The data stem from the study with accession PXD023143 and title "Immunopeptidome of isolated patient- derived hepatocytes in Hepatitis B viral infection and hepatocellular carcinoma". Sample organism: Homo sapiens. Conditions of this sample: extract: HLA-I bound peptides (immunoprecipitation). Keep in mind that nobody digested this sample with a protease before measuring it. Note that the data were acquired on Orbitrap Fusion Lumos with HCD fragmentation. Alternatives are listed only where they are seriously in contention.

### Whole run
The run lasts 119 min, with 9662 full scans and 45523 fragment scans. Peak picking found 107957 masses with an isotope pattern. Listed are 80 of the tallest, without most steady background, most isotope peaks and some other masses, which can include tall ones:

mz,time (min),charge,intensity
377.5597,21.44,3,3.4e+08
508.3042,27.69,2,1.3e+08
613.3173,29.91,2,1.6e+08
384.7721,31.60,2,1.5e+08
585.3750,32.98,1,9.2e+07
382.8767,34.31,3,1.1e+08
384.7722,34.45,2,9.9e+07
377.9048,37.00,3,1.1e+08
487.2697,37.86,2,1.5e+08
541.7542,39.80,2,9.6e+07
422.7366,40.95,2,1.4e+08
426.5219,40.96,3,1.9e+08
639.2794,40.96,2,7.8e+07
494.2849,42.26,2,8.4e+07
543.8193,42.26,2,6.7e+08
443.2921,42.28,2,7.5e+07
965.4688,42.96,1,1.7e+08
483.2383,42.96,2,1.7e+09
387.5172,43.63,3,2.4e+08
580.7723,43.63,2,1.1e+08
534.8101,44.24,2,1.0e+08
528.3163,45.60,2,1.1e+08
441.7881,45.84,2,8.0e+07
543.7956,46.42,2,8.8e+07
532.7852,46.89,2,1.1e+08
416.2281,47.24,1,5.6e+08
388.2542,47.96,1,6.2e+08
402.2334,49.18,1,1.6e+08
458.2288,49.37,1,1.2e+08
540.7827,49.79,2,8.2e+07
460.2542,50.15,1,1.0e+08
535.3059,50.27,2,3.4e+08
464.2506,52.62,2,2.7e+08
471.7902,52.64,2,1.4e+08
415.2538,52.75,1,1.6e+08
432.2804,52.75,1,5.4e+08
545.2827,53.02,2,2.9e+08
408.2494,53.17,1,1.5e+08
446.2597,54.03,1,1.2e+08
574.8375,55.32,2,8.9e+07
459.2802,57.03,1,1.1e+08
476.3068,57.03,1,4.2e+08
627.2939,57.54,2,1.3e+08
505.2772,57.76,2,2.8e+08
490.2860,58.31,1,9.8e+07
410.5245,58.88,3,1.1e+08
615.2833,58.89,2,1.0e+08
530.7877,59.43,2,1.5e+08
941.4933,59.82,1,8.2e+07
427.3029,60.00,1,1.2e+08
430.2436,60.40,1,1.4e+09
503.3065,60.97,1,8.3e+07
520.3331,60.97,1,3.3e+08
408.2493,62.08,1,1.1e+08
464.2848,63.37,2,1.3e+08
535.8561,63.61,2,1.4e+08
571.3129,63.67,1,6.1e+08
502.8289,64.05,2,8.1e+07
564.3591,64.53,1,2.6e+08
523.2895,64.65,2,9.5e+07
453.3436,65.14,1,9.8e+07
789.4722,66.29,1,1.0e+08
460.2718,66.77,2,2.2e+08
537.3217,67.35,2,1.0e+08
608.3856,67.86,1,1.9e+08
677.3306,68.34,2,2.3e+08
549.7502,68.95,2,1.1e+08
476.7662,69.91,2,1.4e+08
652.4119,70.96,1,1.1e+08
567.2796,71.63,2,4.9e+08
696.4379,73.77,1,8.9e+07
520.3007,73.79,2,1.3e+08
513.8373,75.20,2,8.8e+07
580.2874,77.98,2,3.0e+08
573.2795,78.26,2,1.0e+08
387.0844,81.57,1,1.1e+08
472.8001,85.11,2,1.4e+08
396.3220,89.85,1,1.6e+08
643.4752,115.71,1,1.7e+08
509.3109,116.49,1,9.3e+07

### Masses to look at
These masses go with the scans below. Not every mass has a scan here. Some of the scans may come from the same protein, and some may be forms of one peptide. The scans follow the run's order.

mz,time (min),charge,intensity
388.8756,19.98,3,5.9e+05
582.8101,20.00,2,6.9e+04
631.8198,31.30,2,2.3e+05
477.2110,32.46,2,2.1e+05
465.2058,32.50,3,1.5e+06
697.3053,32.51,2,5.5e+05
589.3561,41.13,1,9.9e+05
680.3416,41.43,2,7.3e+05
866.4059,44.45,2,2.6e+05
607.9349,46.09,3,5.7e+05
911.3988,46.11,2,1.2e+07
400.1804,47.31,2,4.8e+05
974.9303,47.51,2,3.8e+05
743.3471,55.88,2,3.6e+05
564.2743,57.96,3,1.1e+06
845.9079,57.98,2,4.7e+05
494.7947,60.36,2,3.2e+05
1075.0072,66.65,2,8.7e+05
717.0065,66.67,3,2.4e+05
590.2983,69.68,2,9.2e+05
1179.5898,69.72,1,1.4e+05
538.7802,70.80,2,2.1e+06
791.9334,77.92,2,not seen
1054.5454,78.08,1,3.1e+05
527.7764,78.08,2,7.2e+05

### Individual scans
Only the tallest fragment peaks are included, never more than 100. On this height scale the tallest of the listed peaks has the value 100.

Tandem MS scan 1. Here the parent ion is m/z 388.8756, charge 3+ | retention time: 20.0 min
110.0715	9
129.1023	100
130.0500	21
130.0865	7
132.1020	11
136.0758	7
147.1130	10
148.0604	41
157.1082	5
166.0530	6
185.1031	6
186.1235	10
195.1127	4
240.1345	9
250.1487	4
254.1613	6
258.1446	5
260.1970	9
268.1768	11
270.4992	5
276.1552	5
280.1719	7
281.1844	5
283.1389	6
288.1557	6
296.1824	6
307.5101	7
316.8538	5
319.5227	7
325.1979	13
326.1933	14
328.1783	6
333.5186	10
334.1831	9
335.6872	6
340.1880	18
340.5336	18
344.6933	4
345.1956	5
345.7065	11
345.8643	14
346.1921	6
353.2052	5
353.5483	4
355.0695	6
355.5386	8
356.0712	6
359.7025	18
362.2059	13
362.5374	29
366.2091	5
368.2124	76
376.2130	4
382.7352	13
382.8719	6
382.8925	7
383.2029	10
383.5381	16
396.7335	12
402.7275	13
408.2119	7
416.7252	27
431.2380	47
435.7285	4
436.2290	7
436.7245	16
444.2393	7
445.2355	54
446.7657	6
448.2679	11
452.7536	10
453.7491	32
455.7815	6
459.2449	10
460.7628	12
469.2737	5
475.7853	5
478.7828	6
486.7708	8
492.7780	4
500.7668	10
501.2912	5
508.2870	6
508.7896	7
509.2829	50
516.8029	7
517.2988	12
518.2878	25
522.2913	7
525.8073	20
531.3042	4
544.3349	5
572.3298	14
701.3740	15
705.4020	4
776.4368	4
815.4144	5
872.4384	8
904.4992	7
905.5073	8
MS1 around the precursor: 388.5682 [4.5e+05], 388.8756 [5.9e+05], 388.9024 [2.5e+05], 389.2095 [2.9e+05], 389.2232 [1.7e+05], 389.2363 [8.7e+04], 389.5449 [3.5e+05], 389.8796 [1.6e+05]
Best match: RRYLENGKE (0.99)
Matched peaks: 445.2355 = b7++, 509.2829 = b8++, 148.0604 = y1, 416.7252 = b6++, 130.0500 = y1-H2O, 359.7025 = b5++, 436.7245 = b7-NH3++, 701.3740 = b5-NH3, 572.3298 = b4-NH3, 383.2029 = parent-NH3+++, 500.7668 = b8-NH3++, 459.2449 = b3-NH3, 872.4384 = b7-NH3, 436.2290 = b7-H2O++, 408.2119 = b6-NH3++, 136.0758 = imm. Y, 382.8719 = parent-H2O+++, 296.1824 = b2-NH3, 258.1446 = y2-H2O, 276.1552 = y2, 815.4144 = b6-NH3, 157.1082 = b2++
Apparently also in the isolation window: KRYKEAQKI, 3+, precursor 388.57. Ions: 132.1020 = y1, 260.1970 = y2, 448.2679 = b3, 705.4020 = b5, 776.4368 = b6, 904.4992 = b7

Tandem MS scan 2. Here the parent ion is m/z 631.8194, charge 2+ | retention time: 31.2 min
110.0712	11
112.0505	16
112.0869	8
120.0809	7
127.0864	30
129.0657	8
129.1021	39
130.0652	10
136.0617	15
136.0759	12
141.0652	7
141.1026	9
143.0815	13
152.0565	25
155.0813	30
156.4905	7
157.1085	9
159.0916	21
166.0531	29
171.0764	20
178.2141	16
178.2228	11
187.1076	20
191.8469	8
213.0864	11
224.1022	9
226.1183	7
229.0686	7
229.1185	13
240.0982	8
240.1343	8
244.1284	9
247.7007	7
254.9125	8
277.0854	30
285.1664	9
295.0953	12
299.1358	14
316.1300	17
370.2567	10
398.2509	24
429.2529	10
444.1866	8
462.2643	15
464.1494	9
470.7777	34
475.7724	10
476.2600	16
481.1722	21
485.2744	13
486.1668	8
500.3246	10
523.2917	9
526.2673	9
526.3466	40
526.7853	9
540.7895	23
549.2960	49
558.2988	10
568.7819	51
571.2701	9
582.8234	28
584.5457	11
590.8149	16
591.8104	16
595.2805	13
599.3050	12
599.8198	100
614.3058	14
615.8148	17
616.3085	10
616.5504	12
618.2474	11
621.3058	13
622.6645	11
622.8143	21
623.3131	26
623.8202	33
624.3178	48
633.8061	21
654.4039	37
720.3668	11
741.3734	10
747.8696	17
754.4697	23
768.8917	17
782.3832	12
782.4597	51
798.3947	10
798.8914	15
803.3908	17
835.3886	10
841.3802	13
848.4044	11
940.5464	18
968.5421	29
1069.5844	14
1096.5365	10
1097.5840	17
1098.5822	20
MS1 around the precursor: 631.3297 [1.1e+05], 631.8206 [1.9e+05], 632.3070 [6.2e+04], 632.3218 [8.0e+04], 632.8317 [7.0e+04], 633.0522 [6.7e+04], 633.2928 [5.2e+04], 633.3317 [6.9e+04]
Best match: RQLKQQWEM(ox) (0.99)
Matched peaks: 599.8198 = parent-CH4SO++, 782.4597 = b6, 549.2960 = b8++, 624.3178 = parent-H2O++ 3rd isotope, 526.3466 = b4, 654.4039 = b5, 623.8202 = parent-H2O++ 2nd isotope, 277.0854 = y2-H2O, 166.0531 = y1, 968.5421 = b7, 623.3131 = parent-H2O++ isotope, 398.2509 = b3, 754.4697 = a6, 622.8143 = parent-H2O++, 159.0916 = imm. W, 481.1722 = y3, 1098.5822 = b8 isotope, 940.5464 = a7, 1097.5840 = b8, 476.2600 = b7-NH3++, 1069.5844 = a8, 295.0953 = y2, 370.2567 = a3, 475.7724 = b7-H2O++, 285.1664 = b2, 444.1866 = internal-QWE, 112.0869 = imm. R-NH3

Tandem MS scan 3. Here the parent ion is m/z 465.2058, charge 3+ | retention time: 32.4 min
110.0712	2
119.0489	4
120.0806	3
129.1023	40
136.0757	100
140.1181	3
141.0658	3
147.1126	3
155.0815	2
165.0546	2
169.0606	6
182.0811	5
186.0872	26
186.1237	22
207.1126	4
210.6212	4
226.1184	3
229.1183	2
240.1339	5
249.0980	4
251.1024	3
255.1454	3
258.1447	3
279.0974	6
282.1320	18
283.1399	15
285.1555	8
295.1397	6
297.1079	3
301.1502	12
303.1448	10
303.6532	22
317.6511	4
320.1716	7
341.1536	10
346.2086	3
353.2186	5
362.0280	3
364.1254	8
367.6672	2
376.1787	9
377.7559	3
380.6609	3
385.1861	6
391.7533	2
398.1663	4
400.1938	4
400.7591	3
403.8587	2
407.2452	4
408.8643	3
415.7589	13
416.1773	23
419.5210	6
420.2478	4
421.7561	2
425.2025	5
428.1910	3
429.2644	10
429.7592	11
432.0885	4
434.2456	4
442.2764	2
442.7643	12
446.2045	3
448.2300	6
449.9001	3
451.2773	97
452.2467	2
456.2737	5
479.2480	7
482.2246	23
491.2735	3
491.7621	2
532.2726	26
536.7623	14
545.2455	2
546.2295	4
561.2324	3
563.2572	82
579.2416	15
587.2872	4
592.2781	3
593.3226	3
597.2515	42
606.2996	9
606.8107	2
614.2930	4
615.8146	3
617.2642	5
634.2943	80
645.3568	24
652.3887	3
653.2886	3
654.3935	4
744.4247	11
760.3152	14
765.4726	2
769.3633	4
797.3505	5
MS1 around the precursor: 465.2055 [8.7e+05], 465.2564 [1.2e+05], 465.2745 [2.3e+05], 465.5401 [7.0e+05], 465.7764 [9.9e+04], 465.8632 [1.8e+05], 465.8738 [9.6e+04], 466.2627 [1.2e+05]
Best match: YRQDAYDGKDY (0.99)
Matched peaks: 136.0757 = imm. Y, 563.2572 = b4, 634.2943 = b5, 597.2515 = y5, 482.2246 = y4, 416.1773 = y7++, 186.1237 = internal-GK, 282.1320 = b4++, 579.2416 = y5-H2O, 760.3152 = y6, 301.1502 = internal-DGK, 303.1448 = b2-NH3, 606.2996 = a5, 320.1716 = b2, 279.0974 = y2-H2O, 448.2300 = b3, 425.2025 = y3, 617.2642 = b5-NH3, 797.3505 = b6, 182.0811 = y1, 546.2295 = b4-NH3, 400.1938 = internal-RQD, 317.6511 = b5++, 769.3633 = a6, 380.6609 = y6++, 297.1079 = y2, 545.2455 = b4-H2O

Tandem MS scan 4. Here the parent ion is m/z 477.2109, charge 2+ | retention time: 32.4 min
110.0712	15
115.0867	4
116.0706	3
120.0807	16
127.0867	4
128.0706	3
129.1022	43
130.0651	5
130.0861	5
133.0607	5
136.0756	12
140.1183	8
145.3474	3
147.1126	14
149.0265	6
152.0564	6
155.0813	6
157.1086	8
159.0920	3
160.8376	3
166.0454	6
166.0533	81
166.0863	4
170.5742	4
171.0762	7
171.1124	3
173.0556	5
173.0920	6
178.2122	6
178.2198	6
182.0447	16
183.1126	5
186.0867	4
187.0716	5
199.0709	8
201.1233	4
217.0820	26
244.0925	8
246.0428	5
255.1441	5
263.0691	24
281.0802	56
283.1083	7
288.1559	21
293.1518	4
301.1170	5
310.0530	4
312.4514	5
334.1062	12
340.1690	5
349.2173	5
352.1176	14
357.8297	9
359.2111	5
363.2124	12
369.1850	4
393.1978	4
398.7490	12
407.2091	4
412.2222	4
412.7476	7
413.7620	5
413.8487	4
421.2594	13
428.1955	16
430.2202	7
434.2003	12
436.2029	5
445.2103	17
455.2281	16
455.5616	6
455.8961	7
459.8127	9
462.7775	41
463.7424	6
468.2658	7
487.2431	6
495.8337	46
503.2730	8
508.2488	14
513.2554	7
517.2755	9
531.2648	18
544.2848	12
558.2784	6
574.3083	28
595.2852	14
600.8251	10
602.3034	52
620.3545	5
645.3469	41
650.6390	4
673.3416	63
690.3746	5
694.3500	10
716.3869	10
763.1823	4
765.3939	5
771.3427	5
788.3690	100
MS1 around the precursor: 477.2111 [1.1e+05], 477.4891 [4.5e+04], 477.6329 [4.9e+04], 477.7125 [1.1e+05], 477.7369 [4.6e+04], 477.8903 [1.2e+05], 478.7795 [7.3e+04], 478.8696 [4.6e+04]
Best match: RSWTAADM(ox) (0.99)
Matched peaks: 788.3690 = b7, 166.0533 = y1, 673.3416 = b6, 281.0802 = y2, 602.3034 = b5, 645.3469 = a6, 574.3083 = a5, 217.0820 = y2-CH4SO, 263.0691 = y2-H2O, 531.2648 = b4, 445.2103 = parent-CH4SO++, 352.1176 = y3, 334.1062 = y3-H2O, 503.2730 = a4, 430.2202 = b3, 513.2554 = b4-H2O, 771.3427 = b7-NH3, 159.0920 = imm. W

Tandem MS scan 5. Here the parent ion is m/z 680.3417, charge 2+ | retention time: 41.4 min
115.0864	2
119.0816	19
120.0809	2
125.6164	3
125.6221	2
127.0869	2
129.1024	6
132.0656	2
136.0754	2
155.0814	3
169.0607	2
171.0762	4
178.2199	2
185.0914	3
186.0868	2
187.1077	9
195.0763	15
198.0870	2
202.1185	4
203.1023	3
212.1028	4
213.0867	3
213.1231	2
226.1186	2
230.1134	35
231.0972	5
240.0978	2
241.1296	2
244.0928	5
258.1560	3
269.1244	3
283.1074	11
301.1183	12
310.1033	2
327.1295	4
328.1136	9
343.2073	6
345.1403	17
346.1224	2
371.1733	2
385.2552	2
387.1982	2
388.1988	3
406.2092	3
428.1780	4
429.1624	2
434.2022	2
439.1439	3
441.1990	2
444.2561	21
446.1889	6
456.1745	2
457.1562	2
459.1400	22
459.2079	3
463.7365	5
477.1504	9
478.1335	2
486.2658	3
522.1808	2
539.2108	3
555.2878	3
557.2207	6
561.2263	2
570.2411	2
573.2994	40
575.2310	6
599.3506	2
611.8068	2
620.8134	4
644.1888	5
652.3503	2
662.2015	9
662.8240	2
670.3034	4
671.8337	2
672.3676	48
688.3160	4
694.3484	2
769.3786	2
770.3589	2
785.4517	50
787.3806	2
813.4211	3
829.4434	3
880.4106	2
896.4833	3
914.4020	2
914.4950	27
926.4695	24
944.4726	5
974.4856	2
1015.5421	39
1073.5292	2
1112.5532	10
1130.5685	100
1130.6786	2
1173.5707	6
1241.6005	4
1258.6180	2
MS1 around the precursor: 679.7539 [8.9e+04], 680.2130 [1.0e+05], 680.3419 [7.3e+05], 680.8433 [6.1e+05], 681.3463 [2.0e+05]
Best match: TQDTELVETRPA (0.99)
Matched peaks: 1130.5685 = y10, 785.4517 = y7, 672.3676 = y6, 573.2994 = y5, 1015.5421 = y9, 230.1134 = b2, 914.4950 = y8, 444.2561 = y4, 345.1403 = b3, 1112.5532 = y10-H2O, 328.1136 = b3-NH3, 187.1077 = y2, 446.1889 = b4, 557.2207 = b5-H2O, 1173.5707 = b10, 343.2073 = y3, 575.2310 = b5, 244.0928 = internal-QD, 231.0972 = internal-TE, 428.1780 = b4-H2O, 212.1028 = b2-H2O, 202.1185 = a2, 620.8134 = y11-H2O++, 1241.6005 = y11-NH3, 688.3160 = b6, 670.3034 = b6-H2O, 327.1295 = b3-H2O, 203.1023 = internal-TE-CO, 459.2079 = internal-DTEL, 896.4833 = y8-H2O, 258.1560 = internal-TR, 555.2878 = y5-H2O, 213.0867 = b2-NH3, 486.2658 = internal-VETR, 769.3786 = b7-H2O, 429.1624 = b4-NH3, 346.1224 = internal-DTE, 671.8337 = parent-NH3++, 1258.6180 = y11, 387.1982 = internal-ETR, 787.3806 = b7, 770.3589 = b7-NH3

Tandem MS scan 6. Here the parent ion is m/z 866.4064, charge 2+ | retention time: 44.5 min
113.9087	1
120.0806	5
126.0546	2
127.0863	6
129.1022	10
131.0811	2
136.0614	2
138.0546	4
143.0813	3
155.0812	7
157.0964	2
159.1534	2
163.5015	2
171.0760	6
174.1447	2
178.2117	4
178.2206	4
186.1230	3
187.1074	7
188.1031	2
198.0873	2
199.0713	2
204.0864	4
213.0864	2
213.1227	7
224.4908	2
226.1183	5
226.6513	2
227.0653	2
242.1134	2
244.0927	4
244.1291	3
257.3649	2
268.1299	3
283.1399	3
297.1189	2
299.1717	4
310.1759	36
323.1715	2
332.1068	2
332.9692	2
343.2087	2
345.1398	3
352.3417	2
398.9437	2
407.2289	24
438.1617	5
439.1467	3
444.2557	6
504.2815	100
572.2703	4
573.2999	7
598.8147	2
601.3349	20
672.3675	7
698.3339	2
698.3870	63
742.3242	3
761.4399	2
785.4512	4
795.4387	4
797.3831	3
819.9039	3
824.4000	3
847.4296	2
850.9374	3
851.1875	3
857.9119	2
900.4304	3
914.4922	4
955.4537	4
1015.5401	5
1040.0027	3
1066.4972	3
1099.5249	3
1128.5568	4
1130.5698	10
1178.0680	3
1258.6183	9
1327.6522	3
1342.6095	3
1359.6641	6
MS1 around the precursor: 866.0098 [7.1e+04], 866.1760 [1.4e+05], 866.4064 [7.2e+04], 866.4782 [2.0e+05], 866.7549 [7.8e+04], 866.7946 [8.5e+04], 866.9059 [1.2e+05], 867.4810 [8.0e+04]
Compared with scan 5, this peptide measures about 372.13 Da heavier. The peaks in common include that scan's y4, y5, y6, y7, y8, y9, y10 and y11.
Best match: EDQTQDTELVETRPA (0.90)
Matched peaks: 1130.5698 = y10, 1258.6183 = y11, 573.2999 = y5, 187.1074 = y2, 672.3675 = y6, 1359.6641 = y12, 444.2557 = y4, 1015.5401 = y9, 785.4512 = y7, 914.4922 = y8, 345.1398 = a3, 343.2087 = y3, 227.0653 = b2-H2O

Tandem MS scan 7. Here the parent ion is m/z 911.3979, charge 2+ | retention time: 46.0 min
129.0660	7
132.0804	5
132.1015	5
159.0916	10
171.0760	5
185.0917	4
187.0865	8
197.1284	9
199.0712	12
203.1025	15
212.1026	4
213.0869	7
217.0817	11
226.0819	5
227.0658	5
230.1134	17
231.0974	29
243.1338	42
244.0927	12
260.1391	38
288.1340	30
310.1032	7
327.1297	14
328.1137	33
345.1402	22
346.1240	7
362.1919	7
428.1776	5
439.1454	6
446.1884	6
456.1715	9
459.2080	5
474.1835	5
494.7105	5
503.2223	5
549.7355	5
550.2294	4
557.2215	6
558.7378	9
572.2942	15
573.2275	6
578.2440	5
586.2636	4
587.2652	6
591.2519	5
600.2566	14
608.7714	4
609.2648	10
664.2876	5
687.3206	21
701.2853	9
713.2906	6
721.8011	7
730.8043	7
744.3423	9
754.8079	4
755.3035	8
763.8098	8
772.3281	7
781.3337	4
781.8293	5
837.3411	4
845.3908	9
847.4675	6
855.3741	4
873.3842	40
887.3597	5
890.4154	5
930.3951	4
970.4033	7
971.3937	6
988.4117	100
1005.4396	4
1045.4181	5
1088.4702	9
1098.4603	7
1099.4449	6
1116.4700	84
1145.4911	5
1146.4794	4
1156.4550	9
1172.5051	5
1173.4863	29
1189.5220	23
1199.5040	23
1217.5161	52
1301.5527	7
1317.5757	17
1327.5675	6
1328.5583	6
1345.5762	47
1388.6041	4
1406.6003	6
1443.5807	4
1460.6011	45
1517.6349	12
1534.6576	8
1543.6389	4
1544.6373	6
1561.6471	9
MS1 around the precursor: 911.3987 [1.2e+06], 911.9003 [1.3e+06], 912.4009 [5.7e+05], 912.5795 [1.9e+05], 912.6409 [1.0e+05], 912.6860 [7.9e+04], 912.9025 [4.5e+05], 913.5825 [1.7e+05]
Best match: TWQRDGEDQTQDTEL (0.99)
Matched peaks: 988.4117 = b8, 1116.4700 = b9, 1217.5161 = b10, 1345.5762 = b11, 1460.6011 = b12, 243.1338 = y2-H2O, 873.3842 = b7, 260.1391 = a2, 328.1137 = internal-DTE-H2O, 288.1340 = b2, 231.0974 = internal-TE, 1199.5040 = b10-H2O, 1189.5220 = a10, 345.1402 = internal-DQT, 687.3206 = b5, 1317.5757 = a11, 230.1134 = internal-QT, 572.2942 = b4, 203.1025 = internal-TE-CO, 327.1297 = internal-DQT-H2O, 600.2566 = b10-H2O++, 199.0712 = internal-DT-H2O, 1517.6349 = y13-NH3, 244.0927 = internal-DQ, 217.0817 = internal-DT, 609.2648 = b10++, 159.0916 = imm. W, 845.3908 = a7, 1088.4702 = a9, 744.3423 = b6, 1561.6471 = b13, 558.7378 = b9++, 1534.6576 = y13, 346.1240 = internal-DTE, 970.4033 = b8-H2O, 772.3281 = b13-H2O++, 362.1919 = y3, 721.8011 = b12-H2O++, 213.0869 = internal-TE-H2O, 1098.4603 = b9-H2O, 730.8043 = b12++, 1406.6003 = y12, 1544.6373 = b13-NH3, 1099.4449 = b9-NH3, 446.1884 = internal-TQDT, 1328.5583 = b11-NH3, 971.3937 = b8-NH3, 1327.5675 = b11-H2O, 587.2652 = y5-H2O, 781.8293 = b13++ isotope, 459.2080 = y4-H2O, 549.7355 = b9-H2O++, 664.2876 = b11-H2O++, 474.1835 = internal-EDQT, 494.7105 = b8++, 132.1015 = y1, 212.1026 = internal-QT-H2O, 550.2294 = b9-NH3++, 837.3411 = b14-NH3++, 1543.6389 = b13-H2O, 781.3337 = b13++, 855.3741 = b7-H2O, 1443.5807 = b12-NH3

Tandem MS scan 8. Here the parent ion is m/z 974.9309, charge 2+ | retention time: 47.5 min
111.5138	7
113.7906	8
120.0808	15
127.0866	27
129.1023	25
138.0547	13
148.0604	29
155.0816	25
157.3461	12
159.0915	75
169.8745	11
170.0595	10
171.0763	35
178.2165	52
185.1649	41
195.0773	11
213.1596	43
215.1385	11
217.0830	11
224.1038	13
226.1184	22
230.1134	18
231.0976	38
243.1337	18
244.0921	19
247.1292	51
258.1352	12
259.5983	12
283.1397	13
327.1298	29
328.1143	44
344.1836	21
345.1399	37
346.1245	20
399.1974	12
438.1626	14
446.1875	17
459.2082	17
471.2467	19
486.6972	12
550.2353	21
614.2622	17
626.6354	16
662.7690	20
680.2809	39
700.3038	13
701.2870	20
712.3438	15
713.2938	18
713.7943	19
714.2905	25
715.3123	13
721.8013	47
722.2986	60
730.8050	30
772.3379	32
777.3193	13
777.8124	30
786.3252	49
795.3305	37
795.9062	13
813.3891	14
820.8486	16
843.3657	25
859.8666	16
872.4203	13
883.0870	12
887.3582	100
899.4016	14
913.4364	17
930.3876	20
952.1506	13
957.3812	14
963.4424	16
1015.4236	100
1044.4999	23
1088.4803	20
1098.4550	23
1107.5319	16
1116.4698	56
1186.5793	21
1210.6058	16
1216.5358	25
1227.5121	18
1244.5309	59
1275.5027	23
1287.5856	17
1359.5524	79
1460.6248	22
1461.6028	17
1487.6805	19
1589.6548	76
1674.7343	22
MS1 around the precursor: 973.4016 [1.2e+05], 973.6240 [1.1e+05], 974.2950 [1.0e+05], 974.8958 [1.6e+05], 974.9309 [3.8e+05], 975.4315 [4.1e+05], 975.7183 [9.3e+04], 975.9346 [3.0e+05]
Best match: WQRDGEDQTQDTELVE (0.99)
Matched peaks: 887.3582 = b7, 1015.4236 = b8, 1359.5524 = b11, 1589.6548 = b13, 159.0915 = imm. W, 722.2986 = b12-NH3++, 1244.5309 = b10, 1116.4698 = b9, 247.1292 = y2, 786.3252 = b13-H2O++, 721.8013 = b12-H2O++, 328.1143 = internal-DTE-H2O, 213.1596 = internal-LV, 185.1649 = internal-LV-CO, 680.2809 = b11++, 231.0976 = internal-TE, 795.3305 = b13++, 345.1399 = internal-DQT, 772.3379 = b6, 730.8050 = b12++, 148.0604 = y1, 327.1298 = internal-DQT-H2O, 1216.5358 = a10, 1098.4550 = b9-H2O, 344.1836 = internal-TEL, 1088.4803 = a9, 346.1245 = internal-DTE, 244.0921 = internal-DQ, 471.2467 = b3, 243.1337 = internal-EL, 1227.5121 = b10-NH3, 230.1134 = internal-QT, 446.1875 = internal-TQDT, 459.2082 = internal-DTEL, 215.1385 = internal-EL-CO, 217.0830 = internal-DT

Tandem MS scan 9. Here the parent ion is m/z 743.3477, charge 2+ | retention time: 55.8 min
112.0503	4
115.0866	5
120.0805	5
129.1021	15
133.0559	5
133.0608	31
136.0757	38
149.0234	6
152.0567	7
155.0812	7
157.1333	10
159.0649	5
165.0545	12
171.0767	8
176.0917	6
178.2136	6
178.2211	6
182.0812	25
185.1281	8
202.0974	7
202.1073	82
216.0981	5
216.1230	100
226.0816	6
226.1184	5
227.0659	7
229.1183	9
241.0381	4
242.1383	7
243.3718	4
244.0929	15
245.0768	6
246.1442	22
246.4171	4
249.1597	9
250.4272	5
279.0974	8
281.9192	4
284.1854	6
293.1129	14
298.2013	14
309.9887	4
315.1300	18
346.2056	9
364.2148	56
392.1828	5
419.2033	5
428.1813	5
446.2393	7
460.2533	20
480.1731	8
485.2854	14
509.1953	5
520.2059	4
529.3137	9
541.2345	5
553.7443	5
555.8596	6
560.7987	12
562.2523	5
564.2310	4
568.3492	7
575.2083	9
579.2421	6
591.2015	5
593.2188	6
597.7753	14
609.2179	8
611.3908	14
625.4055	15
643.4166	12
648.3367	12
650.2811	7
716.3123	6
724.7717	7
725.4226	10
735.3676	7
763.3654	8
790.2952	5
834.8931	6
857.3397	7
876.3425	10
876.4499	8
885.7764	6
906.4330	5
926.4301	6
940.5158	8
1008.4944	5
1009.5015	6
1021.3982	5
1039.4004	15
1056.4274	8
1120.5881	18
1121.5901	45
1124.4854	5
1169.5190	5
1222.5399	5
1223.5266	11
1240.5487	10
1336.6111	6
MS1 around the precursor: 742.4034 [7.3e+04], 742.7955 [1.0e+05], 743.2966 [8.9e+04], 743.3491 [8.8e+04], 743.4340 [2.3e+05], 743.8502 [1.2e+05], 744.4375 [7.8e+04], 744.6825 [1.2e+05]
Best match: QDAYDGKDYIALN (0.99)
Matched peaks: 136.0757 = imm. Y, 133.0608 = y1, 246.1442 = y2, 315.1300 = b3, 244.0929 = b2, 1039.4004 = b9-NH3, 1223.5266 = b11-NH3, 876.3425 = b8-NH3, 1240.5487 = b11, 575.2083 = b5-H2O, 229.1183 = y2-NH3, 1056.4274 = b9, 876.4499 = y8-NH3, 227.0659 = b2-NH3, 593.2188 = b5, 226.0816 = b2-H2O, 1009.5015 = y9 isotope, 1336.6111 = b12-NH3, 1008.4944 = y9, 216.0981 = a2, 1169.5190 = b10, 1222.5399 = b11-H2O, 392.1828 = internal-DYI, 520.2059 = b9-NH3++

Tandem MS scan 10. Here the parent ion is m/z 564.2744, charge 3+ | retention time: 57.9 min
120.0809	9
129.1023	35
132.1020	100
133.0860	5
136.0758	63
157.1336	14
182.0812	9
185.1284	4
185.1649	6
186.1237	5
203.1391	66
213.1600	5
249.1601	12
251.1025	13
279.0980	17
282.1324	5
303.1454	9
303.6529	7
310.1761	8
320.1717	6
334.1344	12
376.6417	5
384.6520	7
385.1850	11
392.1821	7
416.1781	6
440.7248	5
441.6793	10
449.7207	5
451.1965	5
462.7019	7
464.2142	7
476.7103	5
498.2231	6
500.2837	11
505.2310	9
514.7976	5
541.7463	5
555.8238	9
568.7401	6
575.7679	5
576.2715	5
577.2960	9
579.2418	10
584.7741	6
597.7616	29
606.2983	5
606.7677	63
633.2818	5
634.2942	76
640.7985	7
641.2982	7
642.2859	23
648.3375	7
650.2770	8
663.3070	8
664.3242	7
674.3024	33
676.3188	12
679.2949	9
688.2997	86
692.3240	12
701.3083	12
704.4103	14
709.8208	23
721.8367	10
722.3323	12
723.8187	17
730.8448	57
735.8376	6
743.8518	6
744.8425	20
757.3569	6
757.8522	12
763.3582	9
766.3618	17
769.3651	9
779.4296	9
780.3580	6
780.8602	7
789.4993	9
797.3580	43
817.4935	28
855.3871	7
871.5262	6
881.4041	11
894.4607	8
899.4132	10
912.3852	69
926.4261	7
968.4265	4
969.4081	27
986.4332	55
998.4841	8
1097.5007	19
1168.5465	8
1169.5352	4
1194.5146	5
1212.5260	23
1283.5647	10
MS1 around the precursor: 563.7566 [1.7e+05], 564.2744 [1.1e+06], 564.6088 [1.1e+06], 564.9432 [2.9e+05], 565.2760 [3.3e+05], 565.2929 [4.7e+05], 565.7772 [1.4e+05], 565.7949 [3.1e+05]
Relative to scan 3, this peptide measures about 297.21 Da heavier. Recurring here: that scan's b2, b4++, b5 and b6. Shifted by that mass: scan 3's y4 to 779.4296 (y7 here), y5 to 894.4607 (y8 here).
Best match: YRQDAYDGKDYIAL (0.99)
Matched peaks: 132.1020 = y1, 688.2997 = b11++, 634.2942 = b5, 912.3852 = b7, 203.1391 = y2, 606.7677 = b10++, 136.0758 = imm. Y, 797.3580 = b6, 597.7616 = b10-H2O++, 969.4081 = b8, 1212.5260 = b10, 744.8425 = b12++, 1097.5007 = b9, 279.0980 = internal-YD, 251.1025 = internal-YD-CO, 679.2949 = b11-H2O++, 769.3651 = a6, 779.4296 = y7, 303.1454 = b2-NH3, 894.4607 = y8, 780.8602 = b13++ isotope, 464.2142 = internal-YDGK, 392.1821 = internal-DYI, 320.1717 = b2, 416.1781 = internal-DGKD, 735.8376 = b12-H2O++, 780.3580 = b13++, 606.2983 = a5, 1194.5146 = b10-H2O, 186.1237 = internal-GK, 282.1324 = b4++, 185.1284 = y2-H2O

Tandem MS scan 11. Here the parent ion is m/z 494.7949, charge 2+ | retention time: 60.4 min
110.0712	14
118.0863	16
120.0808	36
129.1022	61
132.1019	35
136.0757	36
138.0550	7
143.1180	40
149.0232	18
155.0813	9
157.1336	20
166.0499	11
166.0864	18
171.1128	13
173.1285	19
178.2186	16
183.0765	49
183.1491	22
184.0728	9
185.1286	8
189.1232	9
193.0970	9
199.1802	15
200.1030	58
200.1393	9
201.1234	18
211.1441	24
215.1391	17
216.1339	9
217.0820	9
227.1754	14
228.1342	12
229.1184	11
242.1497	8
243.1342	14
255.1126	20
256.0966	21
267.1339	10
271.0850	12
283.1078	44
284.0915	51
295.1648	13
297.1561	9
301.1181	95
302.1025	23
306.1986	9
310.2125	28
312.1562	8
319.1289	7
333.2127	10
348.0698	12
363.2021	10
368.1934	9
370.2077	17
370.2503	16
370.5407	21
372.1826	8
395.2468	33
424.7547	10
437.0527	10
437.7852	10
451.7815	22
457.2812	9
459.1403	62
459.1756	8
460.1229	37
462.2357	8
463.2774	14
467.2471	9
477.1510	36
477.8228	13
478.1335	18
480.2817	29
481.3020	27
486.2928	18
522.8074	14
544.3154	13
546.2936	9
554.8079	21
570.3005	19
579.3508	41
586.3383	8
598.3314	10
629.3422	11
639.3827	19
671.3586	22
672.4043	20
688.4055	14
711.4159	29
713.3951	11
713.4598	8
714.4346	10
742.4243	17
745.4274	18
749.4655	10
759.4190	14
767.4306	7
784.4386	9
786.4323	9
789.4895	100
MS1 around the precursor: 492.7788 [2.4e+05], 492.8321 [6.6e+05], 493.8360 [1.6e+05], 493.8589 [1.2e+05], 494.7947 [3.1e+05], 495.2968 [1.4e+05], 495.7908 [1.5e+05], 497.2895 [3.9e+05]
Best match: AQPLVFSKV (0.99)
Matched peaks: 789.4895 = y7, 200.1030 = b2, 183.0765 = b2-NH3, 579.3508 = y5, 120.0808 = imm. F, 395.2468 = y7++, 480.2817 = y4, 118.0863 = y1, 333.2127 = y3, 297.1561 = b3

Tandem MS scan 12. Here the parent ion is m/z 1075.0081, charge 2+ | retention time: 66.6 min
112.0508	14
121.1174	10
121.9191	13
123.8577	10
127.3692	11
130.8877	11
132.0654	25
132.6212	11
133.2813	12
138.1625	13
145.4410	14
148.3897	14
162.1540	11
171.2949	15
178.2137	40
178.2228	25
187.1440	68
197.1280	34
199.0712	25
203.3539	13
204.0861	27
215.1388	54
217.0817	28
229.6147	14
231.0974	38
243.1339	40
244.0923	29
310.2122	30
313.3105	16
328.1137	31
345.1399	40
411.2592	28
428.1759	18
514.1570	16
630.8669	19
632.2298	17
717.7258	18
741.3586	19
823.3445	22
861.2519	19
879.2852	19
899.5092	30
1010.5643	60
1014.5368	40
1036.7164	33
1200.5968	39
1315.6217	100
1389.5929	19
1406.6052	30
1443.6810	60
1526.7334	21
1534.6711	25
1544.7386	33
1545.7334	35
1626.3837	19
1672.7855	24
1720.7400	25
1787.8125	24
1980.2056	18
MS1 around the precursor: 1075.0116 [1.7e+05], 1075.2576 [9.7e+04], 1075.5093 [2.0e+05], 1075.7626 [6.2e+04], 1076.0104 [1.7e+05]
Compared with scan 7, this peptide measures about 327.22 Da heavier. Shared peaks include that scan's y12 and y13. Moved by the same mass: that scan's b4 to 899.5092 (b7 here), b5 to 1014.5368 (b8 here), b7 to 1200.5968 (b10 here), b8 to 1315.6217 (b11 here), b9 to 1443.6810 (b12 here).
Best match: ITLTWQRDGEDQTQDTEL (0.99)
Matched peaks: 1315.6217 = b11, 187.1440 = a2, 1443.6810 = b12, 215.1388 = b2, 345.1399 = internal-DQT, 243.1339 = y2-H2O, 1014.5368 = b8, 1200.5968 = b10, 231.0974 = internal-TE, 1545.7334 = b13 isotope, 197.1280 = b2-H2O, 1544.7386 = b13, 899.5092 = b7, 310.2122 = b3-H2O, 1406.6052 = y12, 244.0923 = internal-DQ, 217.0817 = internal-DT, 411.2592 = b4-H2O, 199.0712 = internal-DT-H2O, 1720.7400 = y14, 1534.6711 = y13, 1672.7855 = b14, 1787.8125 = b15, 1526.7334 = b13-H2O, 1389.5929 = y12-NH3

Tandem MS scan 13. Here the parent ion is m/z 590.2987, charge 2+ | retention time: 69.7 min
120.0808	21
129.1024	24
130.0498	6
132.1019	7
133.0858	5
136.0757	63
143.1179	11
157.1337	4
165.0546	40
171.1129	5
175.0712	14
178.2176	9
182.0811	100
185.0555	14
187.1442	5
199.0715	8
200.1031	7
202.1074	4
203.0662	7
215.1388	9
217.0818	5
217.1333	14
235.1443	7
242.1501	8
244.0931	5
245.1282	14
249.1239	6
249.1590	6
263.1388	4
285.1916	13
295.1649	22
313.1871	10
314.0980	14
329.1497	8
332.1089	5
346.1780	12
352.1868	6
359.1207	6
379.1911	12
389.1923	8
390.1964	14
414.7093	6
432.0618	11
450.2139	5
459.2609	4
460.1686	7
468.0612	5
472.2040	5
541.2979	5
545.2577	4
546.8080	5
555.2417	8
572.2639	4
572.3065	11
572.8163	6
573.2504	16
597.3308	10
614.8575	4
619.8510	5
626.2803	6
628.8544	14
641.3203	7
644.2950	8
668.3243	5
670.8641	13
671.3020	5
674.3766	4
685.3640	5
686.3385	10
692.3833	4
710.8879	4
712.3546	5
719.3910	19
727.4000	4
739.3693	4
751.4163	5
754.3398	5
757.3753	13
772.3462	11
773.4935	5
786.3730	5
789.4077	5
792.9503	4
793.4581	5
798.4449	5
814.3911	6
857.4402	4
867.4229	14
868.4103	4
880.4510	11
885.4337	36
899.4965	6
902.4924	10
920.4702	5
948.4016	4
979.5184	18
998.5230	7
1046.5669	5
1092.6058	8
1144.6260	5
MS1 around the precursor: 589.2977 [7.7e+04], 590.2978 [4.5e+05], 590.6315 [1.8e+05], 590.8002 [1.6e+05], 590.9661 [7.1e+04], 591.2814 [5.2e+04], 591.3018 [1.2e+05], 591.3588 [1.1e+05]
Best match: LTDDQIAAGLY (0.99)
Matched peaks: 182.0811 = y1, 136.0757 = imm. Y, 885.4337 = b9, 295.1649 = y2, 573.2504 = b5, 314.0980 = internal-TDD-H2O, 867.4229 = b9-H2O, 757.3753 = b7, 313.1871 = internal-QIA, 686.3385 = b6, 215.1388 = b2, 242.1501 = internal-AGL, 555.2417 = b5-H2O, 460.1686 = internal-TDDQ, 998.5230 = b10, 200.1031 = internal-AAG, 359.1207 = internal-DDQ, 352.1868 = y3, 187.1442 = a2, 332.1089 = internal-TDD, 668.3243 = b6-H2O, 472.2040 = internal-DDQI, 868.4103 = b9-NH3, 545.2577 = a5, 739.3693 = b7-H2O, 857.4402 = a9

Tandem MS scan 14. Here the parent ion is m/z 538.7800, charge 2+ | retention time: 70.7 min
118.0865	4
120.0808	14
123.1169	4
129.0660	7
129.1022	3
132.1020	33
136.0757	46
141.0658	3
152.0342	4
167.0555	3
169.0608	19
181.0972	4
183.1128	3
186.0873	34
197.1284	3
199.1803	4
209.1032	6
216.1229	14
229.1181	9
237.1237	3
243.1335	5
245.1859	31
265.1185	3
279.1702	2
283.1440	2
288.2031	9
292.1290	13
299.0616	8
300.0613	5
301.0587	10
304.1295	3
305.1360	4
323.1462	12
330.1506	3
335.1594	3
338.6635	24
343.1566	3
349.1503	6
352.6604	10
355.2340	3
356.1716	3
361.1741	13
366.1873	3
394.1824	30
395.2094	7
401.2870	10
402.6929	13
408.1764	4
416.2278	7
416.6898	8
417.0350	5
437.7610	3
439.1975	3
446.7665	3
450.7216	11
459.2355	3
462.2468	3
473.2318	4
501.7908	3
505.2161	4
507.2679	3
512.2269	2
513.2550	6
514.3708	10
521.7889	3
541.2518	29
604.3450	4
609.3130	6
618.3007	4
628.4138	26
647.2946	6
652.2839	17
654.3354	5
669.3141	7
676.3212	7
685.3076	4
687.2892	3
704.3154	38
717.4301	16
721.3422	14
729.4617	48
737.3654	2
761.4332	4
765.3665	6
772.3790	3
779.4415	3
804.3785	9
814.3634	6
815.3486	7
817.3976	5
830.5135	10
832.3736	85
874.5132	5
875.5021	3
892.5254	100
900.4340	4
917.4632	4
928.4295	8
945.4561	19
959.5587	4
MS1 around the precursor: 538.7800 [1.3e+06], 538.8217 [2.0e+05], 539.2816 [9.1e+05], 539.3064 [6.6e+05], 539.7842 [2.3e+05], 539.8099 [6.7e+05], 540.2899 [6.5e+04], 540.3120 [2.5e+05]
Best match: GQHAFYQLI (0.99)
Matched peaks: 832.3736 = b7, 136.0757 = imm. Y, 704.3154 = b6, 186.0873 = b2, 132.1020 = y1, 245.1859 = y2, 394.1824 = b4, 541.2518 = b5, 169.0608 = b2-NH3, 945.4561 = b8, 120.0808 = imm. F, 292.1290 = internal-YQ, 323.1462 = b3, 352.6604 = b6++, 804.3785 = a7, 416.6898 = b7++, 928.4295 = b8-NH3, 815.3486 = b7-NH3, 676.3212 = a6, 513.2550 = a5, 209.1032 = internal-HA, 814.3634 = b7-H2O, 917.4632 = a8, 408.1764 = b7-NH3++, 473.2318 = b8++, 305.1360 = b3-H2O, 355.2340 = y3-H2O, 356.1716 = internal-HAF, 366.1873 = a4, 439.1975 = internal-FYQ, 687.2892 = b6-NH3

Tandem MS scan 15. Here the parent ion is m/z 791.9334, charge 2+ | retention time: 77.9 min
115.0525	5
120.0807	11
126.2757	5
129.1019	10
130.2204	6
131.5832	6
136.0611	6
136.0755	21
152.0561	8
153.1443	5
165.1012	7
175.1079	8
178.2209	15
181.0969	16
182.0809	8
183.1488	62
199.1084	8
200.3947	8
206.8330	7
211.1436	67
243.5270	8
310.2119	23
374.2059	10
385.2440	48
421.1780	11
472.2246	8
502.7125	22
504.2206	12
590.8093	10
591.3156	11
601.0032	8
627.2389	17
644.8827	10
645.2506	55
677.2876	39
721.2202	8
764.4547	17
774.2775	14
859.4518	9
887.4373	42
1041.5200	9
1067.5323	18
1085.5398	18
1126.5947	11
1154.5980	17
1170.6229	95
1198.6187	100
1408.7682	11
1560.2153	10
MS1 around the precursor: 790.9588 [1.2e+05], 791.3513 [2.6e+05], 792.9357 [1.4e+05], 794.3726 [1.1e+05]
Best match: RWELSSQPTIPIVG (0.90)
Matched peaks: 1198.6187 = b10, 1170.6229 = a10, 385.2440 = y4, 887.4373 = b7, 310.2119 = internal-PIV, 1085.5398 = b9, 1067.5323 = b9-H2O, 1408.7682 = b12, 591.3156 = b10-H2O++ isotope, 590.8093 = b10-H2O++, 175.1079 = y2, 472.2246 = b3

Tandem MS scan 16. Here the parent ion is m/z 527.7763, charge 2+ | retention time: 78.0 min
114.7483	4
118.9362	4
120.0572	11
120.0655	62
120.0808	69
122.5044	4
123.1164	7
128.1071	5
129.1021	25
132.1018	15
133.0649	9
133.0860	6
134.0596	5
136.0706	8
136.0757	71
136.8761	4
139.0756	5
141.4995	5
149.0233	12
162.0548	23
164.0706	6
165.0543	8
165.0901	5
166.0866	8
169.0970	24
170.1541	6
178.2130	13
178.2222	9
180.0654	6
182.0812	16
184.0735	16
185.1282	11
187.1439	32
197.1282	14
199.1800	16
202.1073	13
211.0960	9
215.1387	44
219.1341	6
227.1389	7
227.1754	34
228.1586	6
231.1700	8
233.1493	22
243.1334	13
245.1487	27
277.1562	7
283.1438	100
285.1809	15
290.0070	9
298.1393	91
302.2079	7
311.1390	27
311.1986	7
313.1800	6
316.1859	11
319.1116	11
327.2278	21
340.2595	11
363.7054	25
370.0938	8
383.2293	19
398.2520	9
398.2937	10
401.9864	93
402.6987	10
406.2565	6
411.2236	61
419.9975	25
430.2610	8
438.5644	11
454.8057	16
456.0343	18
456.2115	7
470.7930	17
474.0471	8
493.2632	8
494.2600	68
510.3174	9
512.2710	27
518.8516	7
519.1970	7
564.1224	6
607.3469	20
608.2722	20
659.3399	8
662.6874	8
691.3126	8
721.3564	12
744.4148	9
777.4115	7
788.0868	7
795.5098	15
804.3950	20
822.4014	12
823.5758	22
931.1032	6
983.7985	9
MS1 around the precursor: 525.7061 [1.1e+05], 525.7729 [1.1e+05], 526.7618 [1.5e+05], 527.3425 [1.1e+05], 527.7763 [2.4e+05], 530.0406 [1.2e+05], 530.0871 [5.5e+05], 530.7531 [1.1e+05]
Best match: FYPAEITLT (0.85)
Matched peaks: 283.1438 = a2, 298.1393 = internal-PAE, 136.0757 = imm. Y, 120.0808 = imm. F, 120.0655 = y1, 411.2236 = internal-PAEI, 215.1387 = y2-H2O, 512.2710 = internal-PAEIT, 311.1390 = b2, 233.1493 = y2, 608.2722 = b5, 804.3950 = b7-H2O, 822.4014 = b7, 721.3564 = b6, 316.1859 = y3-H2O, 744.4148 = y7

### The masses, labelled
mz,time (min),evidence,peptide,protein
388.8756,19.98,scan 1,RRYLENGKE,HLA-A (or a close relative)
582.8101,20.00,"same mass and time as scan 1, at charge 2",RRYLENGKE,HLA-A (or a close relative)
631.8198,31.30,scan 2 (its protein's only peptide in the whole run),RQLKQQWEM(ox),SMC2 (rests on one peptide)
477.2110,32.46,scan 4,RSWTAADM(ox),HLA-A (or a close relative)
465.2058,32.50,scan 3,YRQDAYDGKDY,HLA-A
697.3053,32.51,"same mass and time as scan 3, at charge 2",YRQDAYDGKDY,HLA-A
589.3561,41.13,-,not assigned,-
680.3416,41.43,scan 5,TQDTELVETRPA,HLA-A (or a close relative)
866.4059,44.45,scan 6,EDQTQDTELVETRPA,HLA-A (or a close relative)
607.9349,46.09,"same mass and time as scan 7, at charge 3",TWQRDGEDQTQDTEL,HLA-A (or a close relative)
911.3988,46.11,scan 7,TWQRDGEDQTQDTEL,HLA-A (or a close relative)
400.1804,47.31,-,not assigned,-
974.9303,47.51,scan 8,WQRDGEDQTQDTELVE,HLA-A (or a close relative)
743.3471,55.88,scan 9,QDAYDGKDYIALN,HLA-A
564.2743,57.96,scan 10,YRQDAYDGKDYIAL,HLA-A
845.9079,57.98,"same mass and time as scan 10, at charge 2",YRQDAYDGKDYIAL,HLA-A
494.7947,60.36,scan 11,AQPLVFSKV,KANK1
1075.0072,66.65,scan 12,ITLTWQRDGEDQTQDTEL,HLA-A (or a close relative)
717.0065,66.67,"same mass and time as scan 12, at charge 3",ITLTWQRDGEDQTQDTEL,HLA-A (or a close relative)
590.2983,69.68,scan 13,LTDDQIAAGLY,KANK1
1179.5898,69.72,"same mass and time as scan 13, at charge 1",LTDDQIAAGLY,KANK1
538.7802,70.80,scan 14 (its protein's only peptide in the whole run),GQHAFYQLI,GPI (rests on one peptide)
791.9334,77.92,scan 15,RWELSSQPTIPIVG,HLA-A
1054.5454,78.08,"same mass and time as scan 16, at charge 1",FYPAEITLT,HLA-A (or a close relative)
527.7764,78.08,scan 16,FYPAEITLT,HLA-A (or a close relative)

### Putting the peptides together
- Scans 1, 3, 4, 5, 6, 7, 8, 9, 10, 12, 15 and 16: 12 peptides of HLA class I histocompatibility antigen, A alpha chain (HLA-A, P04439). These scans cover residues 137-151, 155-162, 193-201, 232-260 and 297-310 of its 365 residues. 8 of the peptides could also come from a close relative.
- Scans 11 and 13: 2 peptides of KN motif and ankyrin repeat domain-containing protein 1 (KANK1, Q14678). These scans cover residues 507-515 and 955-965 of its 1352 residues.